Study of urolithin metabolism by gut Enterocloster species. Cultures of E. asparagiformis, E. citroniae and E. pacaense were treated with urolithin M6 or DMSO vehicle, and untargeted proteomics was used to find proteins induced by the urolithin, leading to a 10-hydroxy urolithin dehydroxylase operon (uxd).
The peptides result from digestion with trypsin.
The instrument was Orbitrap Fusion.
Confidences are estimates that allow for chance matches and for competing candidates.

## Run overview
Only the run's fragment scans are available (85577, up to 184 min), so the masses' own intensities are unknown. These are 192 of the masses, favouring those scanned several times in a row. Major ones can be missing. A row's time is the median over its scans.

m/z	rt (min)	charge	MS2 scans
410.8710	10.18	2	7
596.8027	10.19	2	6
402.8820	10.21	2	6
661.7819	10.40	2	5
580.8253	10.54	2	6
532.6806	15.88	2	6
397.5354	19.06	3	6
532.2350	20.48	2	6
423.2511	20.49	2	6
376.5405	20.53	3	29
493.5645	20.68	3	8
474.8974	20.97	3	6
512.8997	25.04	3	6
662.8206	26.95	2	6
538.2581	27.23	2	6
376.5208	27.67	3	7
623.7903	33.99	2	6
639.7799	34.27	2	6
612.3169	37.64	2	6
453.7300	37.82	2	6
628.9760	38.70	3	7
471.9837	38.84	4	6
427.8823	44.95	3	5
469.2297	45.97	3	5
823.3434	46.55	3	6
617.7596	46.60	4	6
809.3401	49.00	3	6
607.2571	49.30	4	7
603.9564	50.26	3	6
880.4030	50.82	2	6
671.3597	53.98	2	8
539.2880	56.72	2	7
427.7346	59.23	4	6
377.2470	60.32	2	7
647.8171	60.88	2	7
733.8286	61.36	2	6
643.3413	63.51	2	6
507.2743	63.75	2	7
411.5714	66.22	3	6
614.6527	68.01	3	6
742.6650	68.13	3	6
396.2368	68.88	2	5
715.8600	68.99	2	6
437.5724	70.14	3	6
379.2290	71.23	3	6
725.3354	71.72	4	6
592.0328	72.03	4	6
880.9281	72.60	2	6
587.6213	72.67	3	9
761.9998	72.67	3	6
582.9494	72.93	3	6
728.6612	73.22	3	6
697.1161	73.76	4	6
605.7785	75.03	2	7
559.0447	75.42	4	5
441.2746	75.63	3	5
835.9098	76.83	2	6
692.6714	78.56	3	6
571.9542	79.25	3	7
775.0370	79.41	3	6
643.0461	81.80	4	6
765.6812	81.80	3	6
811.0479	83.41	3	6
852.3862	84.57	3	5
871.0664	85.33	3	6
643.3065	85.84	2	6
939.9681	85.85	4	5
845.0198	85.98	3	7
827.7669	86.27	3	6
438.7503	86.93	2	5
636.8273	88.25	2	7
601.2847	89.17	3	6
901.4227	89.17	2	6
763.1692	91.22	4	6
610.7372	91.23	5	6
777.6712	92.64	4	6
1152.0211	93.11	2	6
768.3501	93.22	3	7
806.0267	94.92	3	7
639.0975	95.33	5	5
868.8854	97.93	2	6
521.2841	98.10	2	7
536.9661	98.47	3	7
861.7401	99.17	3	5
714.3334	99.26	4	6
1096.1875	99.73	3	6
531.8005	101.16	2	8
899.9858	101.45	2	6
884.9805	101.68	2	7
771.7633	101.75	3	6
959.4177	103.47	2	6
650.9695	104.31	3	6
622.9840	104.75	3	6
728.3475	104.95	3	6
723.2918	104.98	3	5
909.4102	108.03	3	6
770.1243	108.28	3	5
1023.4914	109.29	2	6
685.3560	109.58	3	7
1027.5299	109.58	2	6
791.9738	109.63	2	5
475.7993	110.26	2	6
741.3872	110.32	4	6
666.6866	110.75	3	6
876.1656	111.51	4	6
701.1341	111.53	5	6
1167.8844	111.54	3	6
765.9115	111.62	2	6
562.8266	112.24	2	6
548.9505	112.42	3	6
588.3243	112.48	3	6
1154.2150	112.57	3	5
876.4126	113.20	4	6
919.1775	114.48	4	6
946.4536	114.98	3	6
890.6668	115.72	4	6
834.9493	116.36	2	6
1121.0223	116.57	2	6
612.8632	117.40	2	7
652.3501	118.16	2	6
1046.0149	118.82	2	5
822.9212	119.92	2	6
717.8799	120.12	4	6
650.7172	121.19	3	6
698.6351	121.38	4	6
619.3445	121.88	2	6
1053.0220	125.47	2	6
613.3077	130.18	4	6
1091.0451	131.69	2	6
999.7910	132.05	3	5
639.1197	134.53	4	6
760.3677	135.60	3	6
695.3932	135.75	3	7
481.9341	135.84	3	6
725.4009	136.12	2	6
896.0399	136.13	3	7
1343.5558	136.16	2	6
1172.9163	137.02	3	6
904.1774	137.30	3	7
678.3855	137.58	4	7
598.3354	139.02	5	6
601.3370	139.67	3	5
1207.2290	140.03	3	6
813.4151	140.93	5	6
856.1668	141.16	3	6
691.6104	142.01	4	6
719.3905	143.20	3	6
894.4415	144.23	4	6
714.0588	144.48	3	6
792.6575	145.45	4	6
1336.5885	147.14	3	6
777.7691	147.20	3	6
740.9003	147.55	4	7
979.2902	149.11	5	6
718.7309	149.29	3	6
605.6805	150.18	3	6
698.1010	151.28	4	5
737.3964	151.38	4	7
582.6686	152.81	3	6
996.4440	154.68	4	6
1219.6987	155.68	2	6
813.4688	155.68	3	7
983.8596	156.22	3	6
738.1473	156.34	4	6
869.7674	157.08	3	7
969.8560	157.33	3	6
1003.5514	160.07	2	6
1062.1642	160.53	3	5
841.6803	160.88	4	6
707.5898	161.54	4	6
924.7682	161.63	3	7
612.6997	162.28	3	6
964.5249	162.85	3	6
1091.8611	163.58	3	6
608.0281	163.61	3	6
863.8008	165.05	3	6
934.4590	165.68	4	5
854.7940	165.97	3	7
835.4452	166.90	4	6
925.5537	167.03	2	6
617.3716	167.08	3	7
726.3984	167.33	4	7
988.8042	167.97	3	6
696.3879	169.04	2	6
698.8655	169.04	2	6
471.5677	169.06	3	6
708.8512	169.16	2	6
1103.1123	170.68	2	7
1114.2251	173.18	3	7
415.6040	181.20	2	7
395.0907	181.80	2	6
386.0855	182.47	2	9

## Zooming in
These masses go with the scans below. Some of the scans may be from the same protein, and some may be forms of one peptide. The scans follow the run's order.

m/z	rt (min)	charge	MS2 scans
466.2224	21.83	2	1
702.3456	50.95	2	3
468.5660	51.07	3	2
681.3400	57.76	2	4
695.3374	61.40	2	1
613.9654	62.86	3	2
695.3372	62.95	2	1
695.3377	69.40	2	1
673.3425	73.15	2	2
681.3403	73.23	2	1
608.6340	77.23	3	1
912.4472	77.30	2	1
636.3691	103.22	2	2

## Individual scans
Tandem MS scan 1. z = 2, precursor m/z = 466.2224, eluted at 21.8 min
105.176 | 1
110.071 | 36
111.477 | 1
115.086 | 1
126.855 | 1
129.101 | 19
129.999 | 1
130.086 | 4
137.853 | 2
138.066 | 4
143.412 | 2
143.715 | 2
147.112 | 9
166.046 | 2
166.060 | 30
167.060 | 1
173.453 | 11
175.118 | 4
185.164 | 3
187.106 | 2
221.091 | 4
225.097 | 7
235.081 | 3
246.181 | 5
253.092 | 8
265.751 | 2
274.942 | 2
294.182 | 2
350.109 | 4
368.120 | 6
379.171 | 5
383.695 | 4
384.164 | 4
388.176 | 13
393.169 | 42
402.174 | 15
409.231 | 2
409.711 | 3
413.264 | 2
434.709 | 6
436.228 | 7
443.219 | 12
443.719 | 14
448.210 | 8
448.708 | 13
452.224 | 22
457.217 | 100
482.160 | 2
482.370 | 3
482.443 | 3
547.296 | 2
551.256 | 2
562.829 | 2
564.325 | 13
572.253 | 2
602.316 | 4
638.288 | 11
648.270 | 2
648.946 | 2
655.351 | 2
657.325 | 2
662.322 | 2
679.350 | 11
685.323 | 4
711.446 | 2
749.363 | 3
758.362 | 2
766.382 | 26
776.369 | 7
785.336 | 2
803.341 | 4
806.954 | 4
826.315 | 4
Best match: [+27.9949]-HSDNFRK (confidence 85%)
Peak annotations: {"imm H": 110.071, "y(1)-H2O": 129.101, "y(1)-NH3": 130.086, "a(1)": 138.066, "y(1)": 147.112, "b(1)": 166.060, "a(2)": 225.097, "b(2)-H2O": 235.081, "b(2)": 253.092, "b(3)-H2O": 350.109, "b(3)": 368.120, "y(6)²⁺": 383.695, "b(6)-H2O²⁺": 384.164, "b(6)²⁺": 393.169, "prec-H2O²⁺": 457.217, "b(4)": 482.160, "y(4)-NH3": 547.296, "y(4)": 564.325, "y(5)-NH3": 662.322, "y(5)": 679.350, "y(6)-NH3": 749.363, "y(6)": 766.382, "b(6)": 785.336}

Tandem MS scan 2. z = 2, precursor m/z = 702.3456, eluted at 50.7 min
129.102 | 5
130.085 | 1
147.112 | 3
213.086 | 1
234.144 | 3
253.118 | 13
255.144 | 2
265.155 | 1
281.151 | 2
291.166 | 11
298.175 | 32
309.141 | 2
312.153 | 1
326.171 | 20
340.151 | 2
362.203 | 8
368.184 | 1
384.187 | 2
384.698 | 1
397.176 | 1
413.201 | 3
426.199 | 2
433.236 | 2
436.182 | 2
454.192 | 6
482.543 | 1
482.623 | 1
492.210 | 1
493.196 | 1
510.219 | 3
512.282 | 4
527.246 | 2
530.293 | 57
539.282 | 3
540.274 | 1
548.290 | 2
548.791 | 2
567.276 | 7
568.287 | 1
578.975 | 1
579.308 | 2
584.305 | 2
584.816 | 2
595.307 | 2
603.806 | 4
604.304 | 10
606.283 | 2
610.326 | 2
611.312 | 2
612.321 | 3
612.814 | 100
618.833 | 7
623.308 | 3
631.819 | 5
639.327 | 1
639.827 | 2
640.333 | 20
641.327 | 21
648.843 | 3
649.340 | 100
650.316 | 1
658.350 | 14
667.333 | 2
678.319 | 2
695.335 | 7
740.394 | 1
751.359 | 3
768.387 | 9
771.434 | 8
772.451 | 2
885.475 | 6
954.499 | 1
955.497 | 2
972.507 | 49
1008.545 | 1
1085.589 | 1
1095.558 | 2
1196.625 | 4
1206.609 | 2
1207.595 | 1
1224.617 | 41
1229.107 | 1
Best match: [+42.0106]-M[+15.9949]ELSNLQPAAGSK (confidence 99%)
Peak annotations: {"y(1)-H2O": 129.102, "y(1)-NH3": 130.085, "y(1)": 147.112, "y(2)": 234.144, "y(3)": 291.166, "y(4)": 362.203, "int. PAAGS": 384.187, "y(5)": 433.236, "y(6)-H2O": 512.282, "y(6)": 530.293, "y(7)-NH3": 641.327, "y(7)": 658.350, "y(8)": 771.434, "y(9)": 885.475, "y(10)-H2O": 954.499, "y(10)": 972.507, "y(11)": 1085.589, "y(12)-H2O": 1196.625}

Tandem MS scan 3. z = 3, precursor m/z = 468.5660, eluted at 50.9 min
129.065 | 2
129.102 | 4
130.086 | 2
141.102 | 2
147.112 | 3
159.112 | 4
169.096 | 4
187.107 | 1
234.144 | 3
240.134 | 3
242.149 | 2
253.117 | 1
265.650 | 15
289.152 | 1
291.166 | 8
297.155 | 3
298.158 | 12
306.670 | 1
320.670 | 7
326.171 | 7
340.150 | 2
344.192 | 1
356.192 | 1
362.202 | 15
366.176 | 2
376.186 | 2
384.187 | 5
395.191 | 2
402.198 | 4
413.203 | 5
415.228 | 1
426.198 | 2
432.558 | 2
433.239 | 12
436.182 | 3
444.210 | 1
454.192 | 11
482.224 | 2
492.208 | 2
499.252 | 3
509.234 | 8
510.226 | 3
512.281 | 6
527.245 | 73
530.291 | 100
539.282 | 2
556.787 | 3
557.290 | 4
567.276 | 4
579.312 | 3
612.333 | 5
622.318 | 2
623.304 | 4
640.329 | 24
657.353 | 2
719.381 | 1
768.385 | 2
The same neutral mass as scan 2, at another charge and at about the same time. Shared peaks include scan 2's y(1), y(2), y(3), y(4), y(5) and y(6).
Best match: [+42.0106]-M[+15.9949]ELSNLQPAAGSK (confidence 99%)
Peak annotations: {"int. AG": 129.065, "y(1)-H2O": 129.102, "y(1)-NH3": 130.086, "int. PA-CO": 141.102, "y(1)": 147.112, "int. PA": 169.096, "y(2)": 234.144, "int. PAA": 240.134, "int. LQ": 242.149, "y(6)²⁺": 265.650, "y(3)": 291.166, "int. QPA": 297.155, "y(7)-H2O²⁺": 320.670, "y(4)-H2O": 344.192, "int. NLQ": 356.192, "y(4)": 362.202, "int. PAAGS": 384.187, "y(5)-H2O": 415.228, "y(5)": 433.239, "int. ELSN": 444.210, "y(6)-H2O": 512.281, "y(6)": 530.291}

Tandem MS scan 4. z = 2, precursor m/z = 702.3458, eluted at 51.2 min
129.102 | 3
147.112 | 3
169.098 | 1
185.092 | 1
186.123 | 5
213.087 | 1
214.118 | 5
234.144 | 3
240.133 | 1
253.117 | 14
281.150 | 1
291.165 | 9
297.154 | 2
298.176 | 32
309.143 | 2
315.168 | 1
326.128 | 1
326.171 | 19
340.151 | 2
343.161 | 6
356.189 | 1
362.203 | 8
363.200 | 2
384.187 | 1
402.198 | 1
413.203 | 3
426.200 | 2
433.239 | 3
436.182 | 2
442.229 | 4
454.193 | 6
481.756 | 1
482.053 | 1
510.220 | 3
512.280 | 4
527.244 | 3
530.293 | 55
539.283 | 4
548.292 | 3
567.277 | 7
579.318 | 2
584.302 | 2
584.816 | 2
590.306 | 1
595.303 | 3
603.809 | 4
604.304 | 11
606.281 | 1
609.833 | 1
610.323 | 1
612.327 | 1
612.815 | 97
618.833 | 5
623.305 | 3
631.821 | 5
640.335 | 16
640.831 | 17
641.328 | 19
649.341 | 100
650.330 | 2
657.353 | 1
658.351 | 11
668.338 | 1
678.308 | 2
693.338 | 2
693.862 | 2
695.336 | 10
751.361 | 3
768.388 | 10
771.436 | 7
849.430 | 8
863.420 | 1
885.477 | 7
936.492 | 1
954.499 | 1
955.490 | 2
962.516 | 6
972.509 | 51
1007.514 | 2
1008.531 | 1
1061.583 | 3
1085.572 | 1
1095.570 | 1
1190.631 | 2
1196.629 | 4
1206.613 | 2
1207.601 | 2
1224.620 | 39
The same precursor as scan 2 and at about the same time. Recurring here: that scan's y(3), y(4), y(5), y(6), y(7), y(8), y(9) and y(10).
Best match: [+42.0106]-M[+15.9949]ELSNLQPAAGSK (confidence 99%)
Peak annotations: {"y(1)-H2O": 129.102, "y(1)": 147.112, "y(2)": 234.144, "int. PAA": 240.133, "y(3)": 291.165, "int. QPA": 297.154, "int. LSN": 315.168, "y(4)": 362.203, "int. PAAGS": 384.187, "y(5)": 433.239, "y(6)-H2O": 512.280, "y(6)": 530.293, "y(7)-H2O": 640.335, "y(7)-NH3": 641.328, "y(7)": 658.351, "prec-H2O²⁺": 693.338, "y(8)": 771.436, "y(9)": 885.477, "y(10)-H2O": 954.499, "y(10)-NH3": 955.490, "y(10)": 972.509, "y(12)-H2O": 1196.629}

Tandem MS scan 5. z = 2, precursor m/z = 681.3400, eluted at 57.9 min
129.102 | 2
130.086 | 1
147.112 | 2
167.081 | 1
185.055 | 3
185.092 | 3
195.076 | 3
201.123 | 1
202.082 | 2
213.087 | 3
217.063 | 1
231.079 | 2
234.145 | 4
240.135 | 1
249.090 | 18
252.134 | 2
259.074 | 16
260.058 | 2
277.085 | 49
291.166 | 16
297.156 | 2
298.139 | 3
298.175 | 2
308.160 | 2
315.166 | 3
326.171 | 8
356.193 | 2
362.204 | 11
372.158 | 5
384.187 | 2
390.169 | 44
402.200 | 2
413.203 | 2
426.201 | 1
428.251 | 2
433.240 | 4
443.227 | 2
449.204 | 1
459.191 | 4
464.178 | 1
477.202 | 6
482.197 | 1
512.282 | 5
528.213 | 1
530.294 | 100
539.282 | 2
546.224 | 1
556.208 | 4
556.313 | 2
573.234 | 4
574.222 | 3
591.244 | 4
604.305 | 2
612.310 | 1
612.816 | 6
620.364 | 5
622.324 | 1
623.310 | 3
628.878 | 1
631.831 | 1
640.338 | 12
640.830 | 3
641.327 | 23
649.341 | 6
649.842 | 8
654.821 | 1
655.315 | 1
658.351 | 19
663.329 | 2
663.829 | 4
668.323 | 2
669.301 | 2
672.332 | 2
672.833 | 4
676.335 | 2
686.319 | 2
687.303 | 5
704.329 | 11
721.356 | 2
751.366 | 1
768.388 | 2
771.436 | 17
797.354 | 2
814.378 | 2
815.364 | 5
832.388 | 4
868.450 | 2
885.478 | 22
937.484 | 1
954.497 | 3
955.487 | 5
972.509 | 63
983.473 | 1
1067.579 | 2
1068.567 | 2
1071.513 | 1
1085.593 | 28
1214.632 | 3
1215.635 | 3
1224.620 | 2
Relative to scan 3, the neutral mass is about 42.01 Da lighter. Shared peaks include scan 3's y(1), y(2), y(3), y(4), y(5) and y(6).
Best match: M[+15.9949]ELSNLQPAAGSK (confidence 99%)
Peak annotations: {"y(1)-H2O": 129.102, "y(1)-NH3": 130.086, "y(1)": 147.112, "int. LS": 201.123, "int. SN": 202.082, "b(2)-CH4SO": 213.087, "y(2)": 234.145, "int. PAA": 240.135, "a(2)": 249.090, "b(2)-H2O": 259.074, "b(2)": 277.085, "y(3)": 291.166, "int. QPA": 297.156, "int. LSN": 315.166, "b(3)-CH4SO": 326.171, "int. NLQ": 356.193, "y(4)": 362.204, "b(3)-H2O": 372.158, "int. PAAGS": 384.187, "b(3)": 390.169, "b(4)-CH4SO": 413.203, "int. LSNL": 428.251, "y(5)": 433.240, "int. SNLQ": 443.227, "a(4)": 449.204, "b(4)-H2O": 459.191, "b(4)": 477.202, "y(6)-H2O": 512.282, "y(6)": 530.294, "b(5)-H2O": 573.234, "b(5)-NH3": 574.222, "b(5)": 591.244, "y(7)-H2O": 640.338, "y(7)-NH3": 641.327, "prec-CH4SO²⁺": 649.341, "prec-CH4SO²⁺ M+1": 649.842, "y(7)": 658.351, "prec-H2O²⁺": 672.332, "a(6)": 676.335, "b(6)-H2O": 686.319, "b(6)-NH3": 687.303, "b(6)": 704.329, "b(7)-CH4SO": 768.388, "y(8)": 771.436, "b(7)-H2O": 814.378, "b(7)-NH3": 815.364, "b(7)": 832.388, "y(9)-NH3": 868.450, "y(9)": 885.478, "y(10)-H2O": 954.497, "y(10)-NH3": 955.487, "y(10)": 972.509, "y(11)-H2O": 1067.579, "y(11)-NH3": 1068.567, "b(10)": 1071.513, "y(11)": 1085.593, "y(12)": 1214.632, "y(12) M+1": 1215.635}

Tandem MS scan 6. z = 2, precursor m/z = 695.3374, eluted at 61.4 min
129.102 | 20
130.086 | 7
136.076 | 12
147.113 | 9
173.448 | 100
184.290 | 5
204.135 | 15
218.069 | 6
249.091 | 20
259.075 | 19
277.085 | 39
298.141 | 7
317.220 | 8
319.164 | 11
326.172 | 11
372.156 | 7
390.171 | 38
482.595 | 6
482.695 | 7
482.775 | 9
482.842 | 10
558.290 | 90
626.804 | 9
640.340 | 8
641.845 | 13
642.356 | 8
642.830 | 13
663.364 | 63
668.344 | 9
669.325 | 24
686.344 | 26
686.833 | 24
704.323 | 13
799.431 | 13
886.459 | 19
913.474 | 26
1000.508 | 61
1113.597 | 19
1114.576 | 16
Against scan 5, this peptide measures about 27.99 Da heavier. The peaks in common include scan 5's b(2), b(3), b(6) and y(1). Moved by the same mass: scan 5's y(3) to 319.164, y(6) to 558.290, y(7) to 686.344, y(8) to 799.431, y(9) to 913.474.
Best match: M[+15.9949]ELSNLQPAAGS[+27.9949]K (confidence 85%)
Peak annotations: {"y(1)-H2O": 129.102, "y(1)-NH3": 130.086, "y(1)": 147.113, "a(2)": 249.091, "b(2)-H2O": 259.075, "b(2)": 277.085, "y(3)": 319.164, "b(3)-CH4SO": 326.172, "b(3)-H2O": 372.156, "b(3)": 390.171, "y(6)": 558.290, "y(7)-H2O": 668.344, "y(7)-NH3": 669.325, "y(7)": 686.344, "prec-NH3²⁺": 686.833, "b(6)": 704.323, "y(8)": 799.431, "y(9)": 913.474, "y(10)": 1000.508, "y(11)": 1113.597}

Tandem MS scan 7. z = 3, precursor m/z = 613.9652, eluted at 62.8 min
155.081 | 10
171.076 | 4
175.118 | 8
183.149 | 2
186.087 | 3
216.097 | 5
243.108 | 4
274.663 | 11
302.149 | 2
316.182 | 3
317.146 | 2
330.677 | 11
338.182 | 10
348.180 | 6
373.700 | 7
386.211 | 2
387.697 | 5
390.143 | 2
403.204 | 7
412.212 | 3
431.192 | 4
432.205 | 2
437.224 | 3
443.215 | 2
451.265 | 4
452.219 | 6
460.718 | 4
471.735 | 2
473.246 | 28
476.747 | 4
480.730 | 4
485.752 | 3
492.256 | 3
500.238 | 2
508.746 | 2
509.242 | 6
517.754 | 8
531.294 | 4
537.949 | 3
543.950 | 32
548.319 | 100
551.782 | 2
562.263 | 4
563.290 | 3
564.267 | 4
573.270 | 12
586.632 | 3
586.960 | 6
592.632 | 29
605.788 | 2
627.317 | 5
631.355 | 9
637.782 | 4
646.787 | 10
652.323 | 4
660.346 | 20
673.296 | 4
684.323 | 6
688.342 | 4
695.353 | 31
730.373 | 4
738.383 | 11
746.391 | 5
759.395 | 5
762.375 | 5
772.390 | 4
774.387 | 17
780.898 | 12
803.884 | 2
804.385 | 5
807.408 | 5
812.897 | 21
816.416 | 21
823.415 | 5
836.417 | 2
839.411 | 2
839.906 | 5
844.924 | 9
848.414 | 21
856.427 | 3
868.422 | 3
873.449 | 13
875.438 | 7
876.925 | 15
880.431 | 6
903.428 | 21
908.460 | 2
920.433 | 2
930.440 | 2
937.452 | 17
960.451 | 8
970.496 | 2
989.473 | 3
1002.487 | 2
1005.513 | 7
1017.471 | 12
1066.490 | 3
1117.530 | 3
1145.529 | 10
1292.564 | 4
Best match: SGATRPGFEGGQM[+15.9949]PLYR (confidence 99%)
Peak annotations: {"int. PG": 155.081, "y(1)": 175.118, "int. GQ": 186.087, "b(3)": 216.097, "int. GGQ": 243.108, "y(4)²⁺": 274.663, "int. PGF": 302.149, "y(5)-CH4SO²⁺": 316.182, "b(4)": 317.146, "y(2)": 338.182, "y(5)²⁺": 348.180, "int. GATR": 386.211, "b(8)²⁺": 387.697, "int. GGQM[+15.9949]": 390.143, "y(6)²⁺": 412.212, "int. PGFE": 431.192, "y(7)-NH3²⁺": 432.205, "b(9)-H2O²⁺": 443.215, "y(3)": 451.265, "b(9)²⁺": 452.219, "y(8)-NH3²⁺": 460.718, "b(5)": 473.246, "b(10)²⁺": 480.730, "b(11)-H2O²⁺": 500.238, "b(11)²⁺": 509.242, "y(4)-NH3": 531.294, "y(4)": 548.319, "b(12)-H2O²⁺": 564.267, "b(12)²⁺": 573.270, "prec-CH4SO³⁺": 592.632, "b(7)": 627.317, "y(5)-CH4SO": 631.355, "b(13)-H2O²⁺": 637.782, "b(13)²⁺": 646.787, "y(12)-CH4SO²⁺": 652.323, "y(12)²⁺": 684.323, "y(5)": 695.353, "y(13)-CH4SO²⁺": 730.373, "a(8)": 746.391, "y(13)²⁺": 762.375, "b(8)": 774.387, "y(14)-CH4SO²⁺": 780.898, "y(14)-H2O²⁺": 803.884, "y(14)-NH3²⁺": 804.385, "y(14)²⁺": 812.897, "y(15)-CH4SO²⁺": 816.416, "y(6)": 823.415, "y(15)-H2O²⁺": 839.411, "y(15)-NH3²⁺": 839.906, "y(16)-CH4SO²⁺": 844.924, "y(15)²⁺": 848.414, "a(9)": 875.438, "y(16)²⁺": 876.925, "y(7)": 880.431, "b(9)": 903.428, "y(8)-NH3": 920.433, "y(8)": 937.452, "b(10)": 960.451, "a(11)": 989.473, "b(11)": 1017.471, "y(9)": 1066.490, "a(12)": 1117.530, "b(12)": 1145.529, "b(13)": 1292.564}

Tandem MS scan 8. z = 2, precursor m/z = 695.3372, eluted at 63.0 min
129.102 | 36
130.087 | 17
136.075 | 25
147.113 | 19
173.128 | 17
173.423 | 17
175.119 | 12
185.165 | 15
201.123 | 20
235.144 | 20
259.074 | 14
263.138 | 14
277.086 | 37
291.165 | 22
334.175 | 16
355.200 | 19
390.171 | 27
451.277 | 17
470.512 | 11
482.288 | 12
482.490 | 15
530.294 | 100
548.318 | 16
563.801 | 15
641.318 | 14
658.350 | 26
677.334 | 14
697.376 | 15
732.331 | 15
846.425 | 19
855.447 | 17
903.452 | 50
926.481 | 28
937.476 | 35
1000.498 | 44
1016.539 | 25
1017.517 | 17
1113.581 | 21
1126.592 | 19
The same precursor as scan 6, but 2 min later. A modification may sit on another residue here, which would move the fragments between the two sites. Shared peaks include scan 6's b(2), b(3), y(1), y(10) and y(11).
Best match: M[+15.9949]ELS[+27.9949]NLQPAAGSK (confidence 85%)
Peak annotations: {"y(1)-H2O": 129.102, "y(1)-NH3": 130.087, "y(1)": 147.113, "b(2)-H2O": 259.074, "b(2)": 277.086, "y(3)": 291.165, "b(3)": 390.171, "y(6)": 530.294, "y(7)-NH3": 641.318, "y(7)": 658.350, "b(6)": 732.331, "y(10)": 1000.498, "y(11)": 1113.581}

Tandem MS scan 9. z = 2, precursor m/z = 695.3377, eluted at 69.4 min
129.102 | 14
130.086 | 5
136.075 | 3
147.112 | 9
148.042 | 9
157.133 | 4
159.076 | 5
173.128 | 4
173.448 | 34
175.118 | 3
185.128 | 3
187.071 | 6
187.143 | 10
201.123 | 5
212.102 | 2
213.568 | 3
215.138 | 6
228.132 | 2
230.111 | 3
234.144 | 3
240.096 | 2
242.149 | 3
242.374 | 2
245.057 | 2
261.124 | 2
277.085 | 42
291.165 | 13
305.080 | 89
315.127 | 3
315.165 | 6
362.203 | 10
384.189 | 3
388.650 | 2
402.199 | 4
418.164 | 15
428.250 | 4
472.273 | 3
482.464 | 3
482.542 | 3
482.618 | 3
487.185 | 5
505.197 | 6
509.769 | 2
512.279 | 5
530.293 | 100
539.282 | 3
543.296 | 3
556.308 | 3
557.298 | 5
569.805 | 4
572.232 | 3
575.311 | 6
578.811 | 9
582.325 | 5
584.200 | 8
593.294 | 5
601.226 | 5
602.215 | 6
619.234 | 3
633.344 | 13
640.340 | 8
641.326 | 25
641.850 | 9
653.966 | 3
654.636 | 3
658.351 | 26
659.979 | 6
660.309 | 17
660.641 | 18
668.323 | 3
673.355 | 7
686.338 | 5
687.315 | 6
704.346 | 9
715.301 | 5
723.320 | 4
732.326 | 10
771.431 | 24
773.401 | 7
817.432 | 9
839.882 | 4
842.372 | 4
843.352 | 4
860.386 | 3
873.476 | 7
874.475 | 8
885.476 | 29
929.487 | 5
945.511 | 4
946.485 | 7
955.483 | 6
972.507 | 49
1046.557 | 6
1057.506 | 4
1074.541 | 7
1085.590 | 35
Best match: [+27.9949]-M[+15.9949]ELSNLQPAAGSK (confidence 30%)
Peak annotations: {"y(1)-H2O": 129.102, "y(1)-NH3": 130.086, "y(1)": 147.112, "a(1)": 148.042, "int. LS-CO": 173.128, "int. LS": 201.123, "int. NL": 228.132, "y(2)": 234.144, "int. LQ": 242.149, "a(2)": 277.085, "y(3)": 291.165, "b(2)": 305.080, "int. LSN": 315.165, "y(4)": 362.203, "int. PAAGS": 384.189, "b(3)": 418.164, "int. LSNL": 428.250, "b(4)-H2O": 487.185, "b(4)": 505.197, "y(6)-H2O": 512.279, "y(6)": 530.293, "y(11)²⁺": 543.296, "b(5)-H2O": 601.226, "b(5)-NH3": 602.215, "b(5)": 619.234, "y(7)-H2O": 640.340, "y(7)-NH3": 641.326, "y(7)": 658.351, "b(6)-CH4SO": 668.323, "prec-H2O²⁺": 686.338, "b(6)-NH3": 715.301, "b(6)": 732.326, "y(8)": 771.431, "b(7)-H2O": 842.372, "b(7)-NH3": 843.352, "b(7)": 860.386, "y(9)": 885.476, "y(10)-NH3": 955.483, "y(10)": 972.507, "y(11)": 1085.590}

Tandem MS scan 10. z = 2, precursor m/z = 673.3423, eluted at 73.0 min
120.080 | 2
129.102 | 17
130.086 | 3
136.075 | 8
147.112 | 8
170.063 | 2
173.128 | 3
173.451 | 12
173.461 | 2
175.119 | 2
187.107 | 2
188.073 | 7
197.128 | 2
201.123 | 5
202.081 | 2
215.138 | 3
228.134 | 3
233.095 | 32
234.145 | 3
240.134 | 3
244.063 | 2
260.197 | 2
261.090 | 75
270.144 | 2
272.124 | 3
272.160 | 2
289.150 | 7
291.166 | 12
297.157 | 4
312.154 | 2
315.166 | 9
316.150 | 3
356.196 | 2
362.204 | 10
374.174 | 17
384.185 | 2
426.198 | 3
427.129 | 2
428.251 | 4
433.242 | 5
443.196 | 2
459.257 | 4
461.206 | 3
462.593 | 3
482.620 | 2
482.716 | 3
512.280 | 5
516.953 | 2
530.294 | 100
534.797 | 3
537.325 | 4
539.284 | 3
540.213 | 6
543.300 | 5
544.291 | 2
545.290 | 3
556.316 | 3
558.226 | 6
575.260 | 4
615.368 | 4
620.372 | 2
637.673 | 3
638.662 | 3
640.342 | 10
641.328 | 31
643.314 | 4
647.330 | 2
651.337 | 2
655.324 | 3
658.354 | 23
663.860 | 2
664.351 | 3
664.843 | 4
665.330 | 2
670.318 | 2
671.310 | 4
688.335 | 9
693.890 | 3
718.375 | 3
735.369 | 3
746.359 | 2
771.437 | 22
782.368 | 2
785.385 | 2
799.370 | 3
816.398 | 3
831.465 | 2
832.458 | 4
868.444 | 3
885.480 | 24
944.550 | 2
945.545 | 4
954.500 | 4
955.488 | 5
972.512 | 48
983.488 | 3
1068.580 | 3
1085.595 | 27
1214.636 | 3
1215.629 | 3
Compared with scan 5, this peptide measures about 16.00 Da lighter. Recurring here: that scan's y(5), y(6), y(7), y(8), y(9), y(10), y(11) and y(12). Shifted by that mass: scan 5's b(2) to 261.090, b(3) to 374.174, b(4) to 461.206, b(6) to 688.335, b(7) to 816.398.
Best match: MELSNLQPAAGSK (confidence 99%)
Peak annotations: {"y(1)-H2O": 129.102, "y(1)-NH3": 130.086, "y(1)": 147.112, "int. LS-CO": 173.128, "int. LS": 201.123, "int. SN": 202.081, "int. NL": 228.134, "a(2)": 233.095, "y(2)": 234.145, "int. PAA": 240.134, "b(2)": 261.090, "y(3)": 291.166, "int. QPA": 297.157, "int. LSN": 315.166, "int. NLQ": 356.196, "y(4)": 362.204, "b(3)": 374.174, "int. PAAGS": 384.185, "int. LSNL": 428.251, "y(5)": 433.242, "b(4)-H2O": 443.196, "b(4)": 461.206, "y(6)-H2O": 512.280, "y(6)": 530.294, "y(11)²⁺": 543.300, "b(5)-NH3": 558.226, "y(7)-H2O": 640.342, "y(7)-NH3": 641.328, "y(7)": 658.354, "b(6)-H2O": 670.318, "b(6)-NH3": 671.310, "b(6)": 688.335, "y(8)": 771.437, "b(7)-NH3": 799.370, "b(7)": 816.398, "y(9)-NH3": 868.444, "y(9)": 885.480, "y(10)-H2O": 954.500, "y(10)-NH3": 955.488, "y(10)": 972.512, "y(11)-NH3": 1068.580, "y(11)": 1085.595, "y(12)": 1214.636}

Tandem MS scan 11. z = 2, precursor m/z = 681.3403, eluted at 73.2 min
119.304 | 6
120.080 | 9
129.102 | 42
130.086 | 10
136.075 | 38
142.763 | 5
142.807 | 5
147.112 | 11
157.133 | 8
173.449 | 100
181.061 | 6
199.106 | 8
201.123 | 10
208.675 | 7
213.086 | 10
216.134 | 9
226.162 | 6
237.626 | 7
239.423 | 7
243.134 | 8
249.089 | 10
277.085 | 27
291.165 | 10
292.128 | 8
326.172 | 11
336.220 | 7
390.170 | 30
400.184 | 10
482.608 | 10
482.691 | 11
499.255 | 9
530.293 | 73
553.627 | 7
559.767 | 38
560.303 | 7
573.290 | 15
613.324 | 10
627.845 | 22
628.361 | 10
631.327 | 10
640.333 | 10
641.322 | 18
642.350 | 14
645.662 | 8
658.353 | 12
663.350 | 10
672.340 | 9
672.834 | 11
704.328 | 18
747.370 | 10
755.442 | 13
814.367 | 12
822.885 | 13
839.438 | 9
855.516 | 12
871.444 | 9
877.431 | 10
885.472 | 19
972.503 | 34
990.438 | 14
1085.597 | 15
The same precursor as scan 5, but 15 min later. Shared peaks include scan 5's b(6), y(1), y(3), y(6), y(7), y(9), y(10) and y(11).
Best match: M[+15.9949]ELSNLQPAAGSK (confidence 99%)
Peak annotations: {"y(1)-H2O": 129.102, "y(1)-NH3": 130.086, "y(1)": 147.112, "b(2)-CH4SO": 213.086, "y(2)-H2O": 216.134, "a(2)": 249.089, "b(2)": 277.085, "y(3)": 291.165, "b(3)-CH4SO": 326.172, "b(3)": 390.170, "y(6)": 530.293, "y(7)-H2O": 640.333, "y(7)-NH3": 641.322, "y(7)": 658.353, "prec-H2O²⁺": 672.340, "prec-NH3²⁺": 672.834, "b(6)": 704.328, "b(7)-H2O": 814.367, "y(9)": 885.472, "y(10)": 972.503, "y(11)": 1085.597}

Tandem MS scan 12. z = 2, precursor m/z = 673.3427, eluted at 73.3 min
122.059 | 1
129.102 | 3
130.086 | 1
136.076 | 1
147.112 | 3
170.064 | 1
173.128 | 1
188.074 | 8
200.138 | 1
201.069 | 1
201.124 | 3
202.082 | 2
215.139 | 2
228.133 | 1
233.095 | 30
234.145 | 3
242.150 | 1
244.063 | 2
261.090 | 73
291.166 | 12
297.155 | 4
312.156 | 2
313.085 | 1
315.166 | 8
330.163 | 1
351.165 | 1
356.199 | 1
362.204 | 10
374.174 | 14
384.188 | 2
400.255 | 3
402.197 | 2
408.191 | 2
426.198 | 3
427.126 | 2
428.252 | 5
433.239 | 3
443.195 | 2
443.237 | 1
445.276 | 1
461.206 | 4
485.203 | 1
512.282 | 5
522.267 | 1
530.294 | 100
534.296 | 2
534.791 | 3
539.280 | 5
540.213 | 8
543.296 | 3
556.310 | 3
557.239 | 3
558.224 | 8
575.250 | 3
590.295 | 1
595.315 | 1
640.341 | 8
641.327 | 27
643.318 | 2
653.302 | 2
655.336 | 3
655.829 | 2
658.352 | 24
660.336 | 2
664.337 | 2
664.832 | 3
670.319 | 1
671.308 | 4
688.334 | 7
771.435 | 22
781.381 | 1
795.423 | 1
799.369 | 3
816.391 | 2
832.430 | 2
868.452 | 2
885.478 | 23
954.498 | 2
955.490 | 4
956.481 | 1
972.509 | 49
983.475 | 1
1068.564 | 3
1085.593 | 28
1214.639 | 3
The same precursor as scan 10 and at about the same time. The peaks in common include that scan's y(6), y(7), y(8), y(9), y(10), y(11), y(11)²⁺ and y(12).
Best match: MELSNLQPAAGSK (confidence 99%)
Peak annotations: {"y(1)-H2O": 129.102, "y(1)-NH3": 130.086, "y(1)": 147.112, "int. LS-CO": 173.128, "int. NL-CO": 200.138, "int. LS": 201.124, "int. SN": 202.082, "int. NL": 228.133, "a(2)": 233.095, "y(2)": 234.145, "int. LQ": 242.150, "b(2)": 261.090, "y(3)": 291.166, "int. QPA": 297.155, "int. ELS-H2O": 312.156, "int. LSN": 315.166, "int. ELS": 330.163, "y(4)": 362.204, "b(3)": 374.174, "int. PAAGS": 384.188, "int. LSNL": 428.252, "y(5)": 433.239, "b(4)-H2O": 443.195, "b(4)": 461.206, "y(6)-H2O": 512.282, "y(6)": 530.294, "y(11)-H2O²⁺": 534.296, "y(11)-NH3²⁺": 534.791, "y(11)²⁺": 543.296, "b(5)-H2O": 557.239, "b(5)-NH3": 558.224, "b(5)": 575.250, "y(7)-H2O": 640.341, "y(7)-NH3": 641.327, "y(7)": 658.352, "a(6)": 660.336, "prec-H2O²⁺": 664.337, "prec-NH3²⁺": 664.832, "b(6)-H2O": 670.319, "b(6)-NH3": 671.308, "b(6)": 688.334, "y(8)": 771.435, "b(7)-NH3": 799.369, "b(7)": 816.391, "y(9)-NH3": 868.452, "y(9)": 885.478, "y(10)-H2O": 954.498, "y(10)-NH3": 955.490, "y(10)": 972.509, "y(11)-NH3": 1068.564, "y(11)": 1085.593, "y(12)": 1214.639}

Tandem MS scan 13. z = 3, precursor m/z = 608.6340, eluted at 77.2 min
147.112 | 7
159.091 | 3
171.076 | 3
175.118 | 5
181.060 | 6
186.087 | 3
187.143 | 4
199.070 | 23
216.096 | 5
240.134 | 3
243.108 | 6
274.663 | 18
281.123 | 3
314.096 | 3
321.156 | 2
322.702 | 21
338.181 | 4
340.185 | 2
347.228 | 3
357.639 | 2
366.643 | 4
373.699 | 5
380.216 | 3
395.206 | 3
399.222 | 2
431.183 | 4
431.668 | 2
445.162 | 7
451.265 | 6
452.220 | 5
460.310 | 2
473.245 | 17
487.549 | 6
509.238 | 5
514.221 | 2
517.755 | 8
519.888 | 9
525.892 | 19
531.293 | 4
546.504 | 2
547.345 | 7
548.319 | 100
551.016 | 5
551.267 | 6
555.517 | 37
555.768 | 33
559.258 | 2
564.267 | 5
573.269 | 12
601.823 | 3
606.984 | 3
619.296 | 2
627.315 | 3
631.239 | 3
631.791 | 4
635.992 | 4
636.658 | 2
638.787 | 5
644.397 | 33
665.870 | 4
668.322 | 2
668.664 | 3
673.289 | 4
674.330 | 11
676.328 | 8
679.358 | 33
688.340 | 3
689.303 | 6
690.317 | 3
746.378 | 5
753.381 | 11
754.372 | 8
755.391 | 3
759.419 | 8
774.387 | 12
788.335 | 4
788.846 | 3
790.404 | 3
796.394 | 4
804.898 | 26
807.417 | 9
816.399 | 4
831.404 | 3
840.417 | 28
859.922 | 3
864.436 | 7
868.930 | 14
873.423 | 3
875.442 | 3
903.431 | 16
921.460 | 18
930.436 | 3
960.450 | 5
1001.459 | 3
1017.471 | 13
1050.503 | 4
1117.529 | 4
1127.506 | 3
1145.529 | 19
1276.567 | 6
Against scan 7, the neutral mass is about 15.99 Da lighter. The peaks in common include that scan's b(11)²⁺, b(12), b(12)²⁺, y(1), y(2), y(3), y(4) and y(4)²⁺. Shifted by that mass, divided by the ion's charge: scan 7's b(13) to 1276.567, b(13)²⁺ to 638.787, y(5) to 679.358, y(5)²⁺ to 340.185, y(6) to 807.417.
Best match: SGATRPGFEGGQMPLYR (confidence 99%)
Peak annotations: {"y(1)": 175.118, "int. GQ": 186.087, "b(3)": 216.096, "int. GGQ": 243.108, "y(4)²⁺": 274.663, "y(2)-NH3": 321.156, "y(2)": 338.181, "y(5)²⁺": 340.185, "y(3)": 451.265, "b(9)²⁺": 452.220, "b(5)": 473.245, "b(11)²⁺": 509.238, "y(4)-NH3": 531.293, "y(4)": 548.319, "b(12)-H2O²⁺": 564.267, "b(12)²⁺": 573.269, "b(7)": 627.315, "b(13)²⁺": 638.787, "y(12)²⁺": 676.328, "y(5)": 679.358, "y(13)²⁺": 754.372, "b(8)": 774.387, "y(14)-NH3²⁺": 796.394, "y(14)²⁺": 804.898, "y(6)": 807.417, "y(15)-H2O²⁺": 831.404, "y(15)²⁺": 840.417, "y(16)-H2O²⁺": 859.922, "y(7)": 864.436, "y(16)²⁺": 868.930, "b(9)": 903.431, "y(8)": 921.460, "b(10)": 960.450, "b(11)": 1017.471, "y(9)": 1050.503, "a(12)": 1117.529, "b(12)": 1145.529, "b(13)": 1276.567}

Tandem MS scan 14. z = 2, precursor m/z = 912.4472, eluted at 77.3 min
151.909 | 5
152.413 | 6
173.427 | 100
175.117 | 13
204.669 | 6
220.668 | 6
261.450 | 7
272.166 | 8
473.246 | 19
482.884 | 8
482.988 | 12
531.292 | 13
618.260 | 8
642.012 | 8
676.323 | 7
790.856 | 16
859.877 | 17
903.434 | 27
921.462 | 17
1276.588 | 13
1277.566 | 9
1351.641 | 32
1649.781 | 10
The same neutral mass as scan 13, in a different charge state and at about the same time. Recurring here: that scan's b(5), b(9), b(13), y(1), y(8) and y(12)²⁺.
Best match: SGATRPGFEGGQMPLYR (confidence 90%)
Peak annotations: {"y(1)": 175.117, "b(5)": 473.246, "y(4)-NH3": 531.292, "y(12)²⁺": 676.323, "b(9)": 903.434, "y(8)": 921.462, "b(13)": 1276.588, "y(12)": 1351.641, "b(16)": 1649.781}

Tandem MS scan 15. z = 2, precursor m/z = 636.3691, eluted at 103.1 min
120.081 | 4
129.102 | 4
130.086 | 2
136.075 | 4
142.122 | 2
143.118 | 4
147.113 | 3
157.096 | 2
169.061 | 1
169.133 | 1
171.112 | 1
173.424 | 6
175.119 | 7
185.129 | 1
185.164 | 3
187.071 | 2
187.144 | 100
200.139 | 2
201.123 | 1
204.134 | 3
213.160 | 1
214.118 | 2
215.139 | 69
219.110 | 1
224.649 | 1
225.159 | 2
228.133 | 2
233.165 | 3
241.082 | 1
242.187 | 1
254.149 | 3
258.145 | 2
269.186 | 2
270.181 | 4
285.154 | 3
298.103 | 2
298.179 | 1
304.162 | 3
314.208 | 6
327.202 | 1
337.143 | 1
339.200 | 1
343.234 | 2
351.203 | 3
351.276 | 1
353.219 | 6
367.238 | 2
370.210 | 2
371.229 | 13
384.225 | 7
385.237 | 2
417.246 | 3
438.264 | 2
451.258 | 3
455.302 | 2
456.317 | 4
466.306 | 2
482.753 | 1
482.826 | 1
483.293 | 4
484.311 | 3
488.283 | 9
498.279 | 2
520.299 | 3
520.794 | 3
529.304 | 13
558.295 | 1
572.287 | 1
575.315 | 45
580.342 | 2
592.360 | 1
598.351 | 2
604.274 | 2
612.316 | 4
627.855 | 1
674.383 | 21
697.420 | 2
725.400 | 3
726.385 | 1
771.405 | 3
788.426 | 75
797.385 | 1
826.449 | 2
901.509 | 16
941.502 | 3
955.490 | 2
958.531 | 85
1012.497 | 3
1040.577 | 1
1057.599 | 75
Best match: TIVGINVSALER (confidence 99%)
Peak annotations: {"int. VG-CO": 129.102, "int. GI-CO": 143.118, "int. VG": 157.096, "int. GI": 171.112, "y(1)": 175.119, "int. AL": 185.129, "int. IV-CO": 185.164, "a(2)": 187.144, "int. IN-CO": 200.139, "int. IV": 213.160, "int. NV": 214.118, "b(2)": 215.139, "int. IN": 228.133, "int. VSA": 258.145, "int. IVG": 270.181, "int. GIN": 285.154, "y(2)": 304.162, "b(3)": 314.208, "int. INV": 327.202, "a(4)": 343.234, "b(4)-H2O": 353.219, "b(4)": 371.229, "int. VGIN": 384.225, "y(3)": 417.246, "y(8)²⁺": 451.258, "a(5)": 456.317, "b(5)-H2O": 466.306, "b(5)": 484.311, "y(4)": 488.283, "y(10)-H2O²⁺": 520.299, "y(10)-NH3²⁺": 520.794, "y(10)²⁺": 529.304, "y(5)": 575.315, "b(6)-H2O": 580.342, "b(6)": 598.351, "prec-NH3²⁺": 627.855, "y(6)": 674.383, "b(7)": 697.420, "y(7)-NH3": 771.405, "y(7)": 788.426, "y(8)": 901.509, "y(9)-NH3": 941.502, "y(9)": 958.531, "y(10)-NH3": 1040.577, "y(10)": 1057.599}
Probably co-isolated: EGEETLNFFGK (2+), giving y(1) 147.113, b(2) 187.071, y(2) 204.134, y(3) 351.203, y(5) 612.316, y(6) 725.400, y(7) 826.449, y(8) 955.490

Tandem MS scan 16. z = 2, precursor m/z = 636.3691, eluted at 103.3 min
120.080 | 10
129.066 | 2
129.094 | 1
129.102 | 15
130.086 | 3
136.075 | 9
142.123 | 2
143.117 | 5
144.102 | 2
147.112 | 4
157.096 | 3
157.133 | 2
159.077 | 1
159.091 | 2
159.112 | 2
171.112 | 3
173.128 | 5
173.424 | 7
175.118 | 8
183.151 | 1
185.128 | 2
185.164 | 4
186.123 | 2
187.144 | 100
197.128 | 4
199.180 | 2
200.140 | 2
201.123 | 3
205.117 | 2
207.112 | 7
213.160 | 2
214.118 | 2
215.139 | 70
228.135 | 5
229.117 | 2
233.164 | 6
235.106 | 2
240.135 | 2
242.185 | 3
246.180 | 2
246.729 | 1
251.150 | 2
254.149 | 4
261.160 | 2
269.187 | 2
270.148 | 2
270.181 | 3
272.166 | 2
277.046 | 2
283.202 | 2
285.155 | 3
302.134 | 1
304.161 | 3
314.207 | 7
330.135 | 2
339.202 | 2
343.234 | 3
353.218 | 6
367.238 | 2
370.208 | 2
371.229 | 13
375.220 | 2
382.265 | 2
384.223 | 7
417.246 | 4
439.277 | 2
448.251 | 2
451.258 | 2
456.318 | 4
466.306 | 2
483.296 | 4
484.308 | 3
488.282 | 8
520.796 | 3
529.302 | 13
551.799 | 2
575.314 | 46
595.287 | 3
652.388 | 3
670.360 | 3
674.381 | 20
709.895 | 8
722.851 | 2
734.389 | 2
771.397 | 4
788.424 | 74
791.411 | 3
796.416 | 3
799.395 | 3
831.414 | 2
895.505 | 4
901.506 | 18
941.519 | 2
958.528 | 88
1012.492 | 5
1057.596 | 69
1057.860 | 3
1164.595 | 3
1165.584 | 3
The same precursor as scan 15 and at about the same time. Recurring here: scan 15's y(5), y(6), y(7), y(8), y(8)²⁺, y(9), y(10) and y(10)²⁺.
Best match: TIVGINVSALER (confidence 99%)
Peak annotations: {"int. VG-CO": 129.102, "int. GI-CO": 143.117, "int. VG": 157.096, "int. AL-CO": 157.133, "int. SA": 159.077, "int. GI": 171.112, "y(1)": 175.118, "int. AL": 185.128, "int. IV-CO": 185.164, "int. NV-CO": 186.123, "a(2)": 187.144, "b(2)-H2O": 197.128, "int. IN-CO": 200.140, "int. IV": 213.160, "int. NV": 214.118, "b(2)": 215.139, "int. IN": 228.135, "int. IVG": 270.181, "int. GIN": 285.155, "y(2)": 304.161, "b(3)": 314.207, "a(4)": 343.234, "b(4)-H2O": 353.218, "b(4)": 371.229, "int. VGIN": 384.223, "y(3)": 417.246, "y(8)²⁺": 451.258, "a(5)": 456.318, "b(5)-H2O": 466.306, "b(5)": 484.308, "y(4)": 488.282, "y(10)²⁺": 529.302, "y(5)": 575.314, "y(6)": 674.381, "y(7)-NH3": 771.397, "y(7)": 788.424, "y(8)": 901.506, "y(9)": 958.528, "y(10)": 1057.596}

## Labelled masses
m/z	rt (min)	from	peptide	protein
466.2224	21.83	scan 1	[+27.9949]-HSDNFRK	rplO
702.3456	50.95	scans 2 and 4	[+42.0106]-M[+15.9949]ELSNLQPAAGSK	rplO
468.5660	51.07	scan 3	[+42.0106]-M[+15.9949]ELSNLQPAAGSK	rplO
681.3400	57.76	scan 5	M[+15.9949]ELSNLQPAAGSK	rplO
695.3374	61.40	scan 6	M[+15.9949]ELSNLQPAAGS[+27.9949]K	rplO
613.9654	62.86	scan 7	SGATRPGFEGGQM[+15.9949]PLYR	rplO
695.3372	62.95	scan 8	M[+15.9949]ELS[+27.9949]NLQPAAGSK	rplO
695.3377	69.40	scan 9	[+27.9949]-M[+15.9949]ELSNLQPAAGSK (only a guess)	rplO, if the peptide is right
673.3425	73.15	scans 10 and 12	MELSNLQPAAGSK	rplO
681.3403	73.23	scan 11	M[+15.9949]ELSNLQPAAGSK	rplO
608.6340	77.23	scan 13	SGATRPGFEGGQMPLYR	rplO
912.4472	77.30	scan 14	SGATRPGFEGGQMPLYR	rplO
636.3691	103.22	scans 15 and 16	TIVGINVSALER	a variant or close relative of rplO

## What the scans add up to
- Scans 1, 2, 3, 4, 5, 6, 7, 8, 10, 11, 12, 13, 14, 15 and 16: 4 peptides of Large ribosomal subunit protein uL15 (rplO, A0A3E2V8D9, Enterocloster citroniae) or of its close relatives. Scan 9 may belong here too.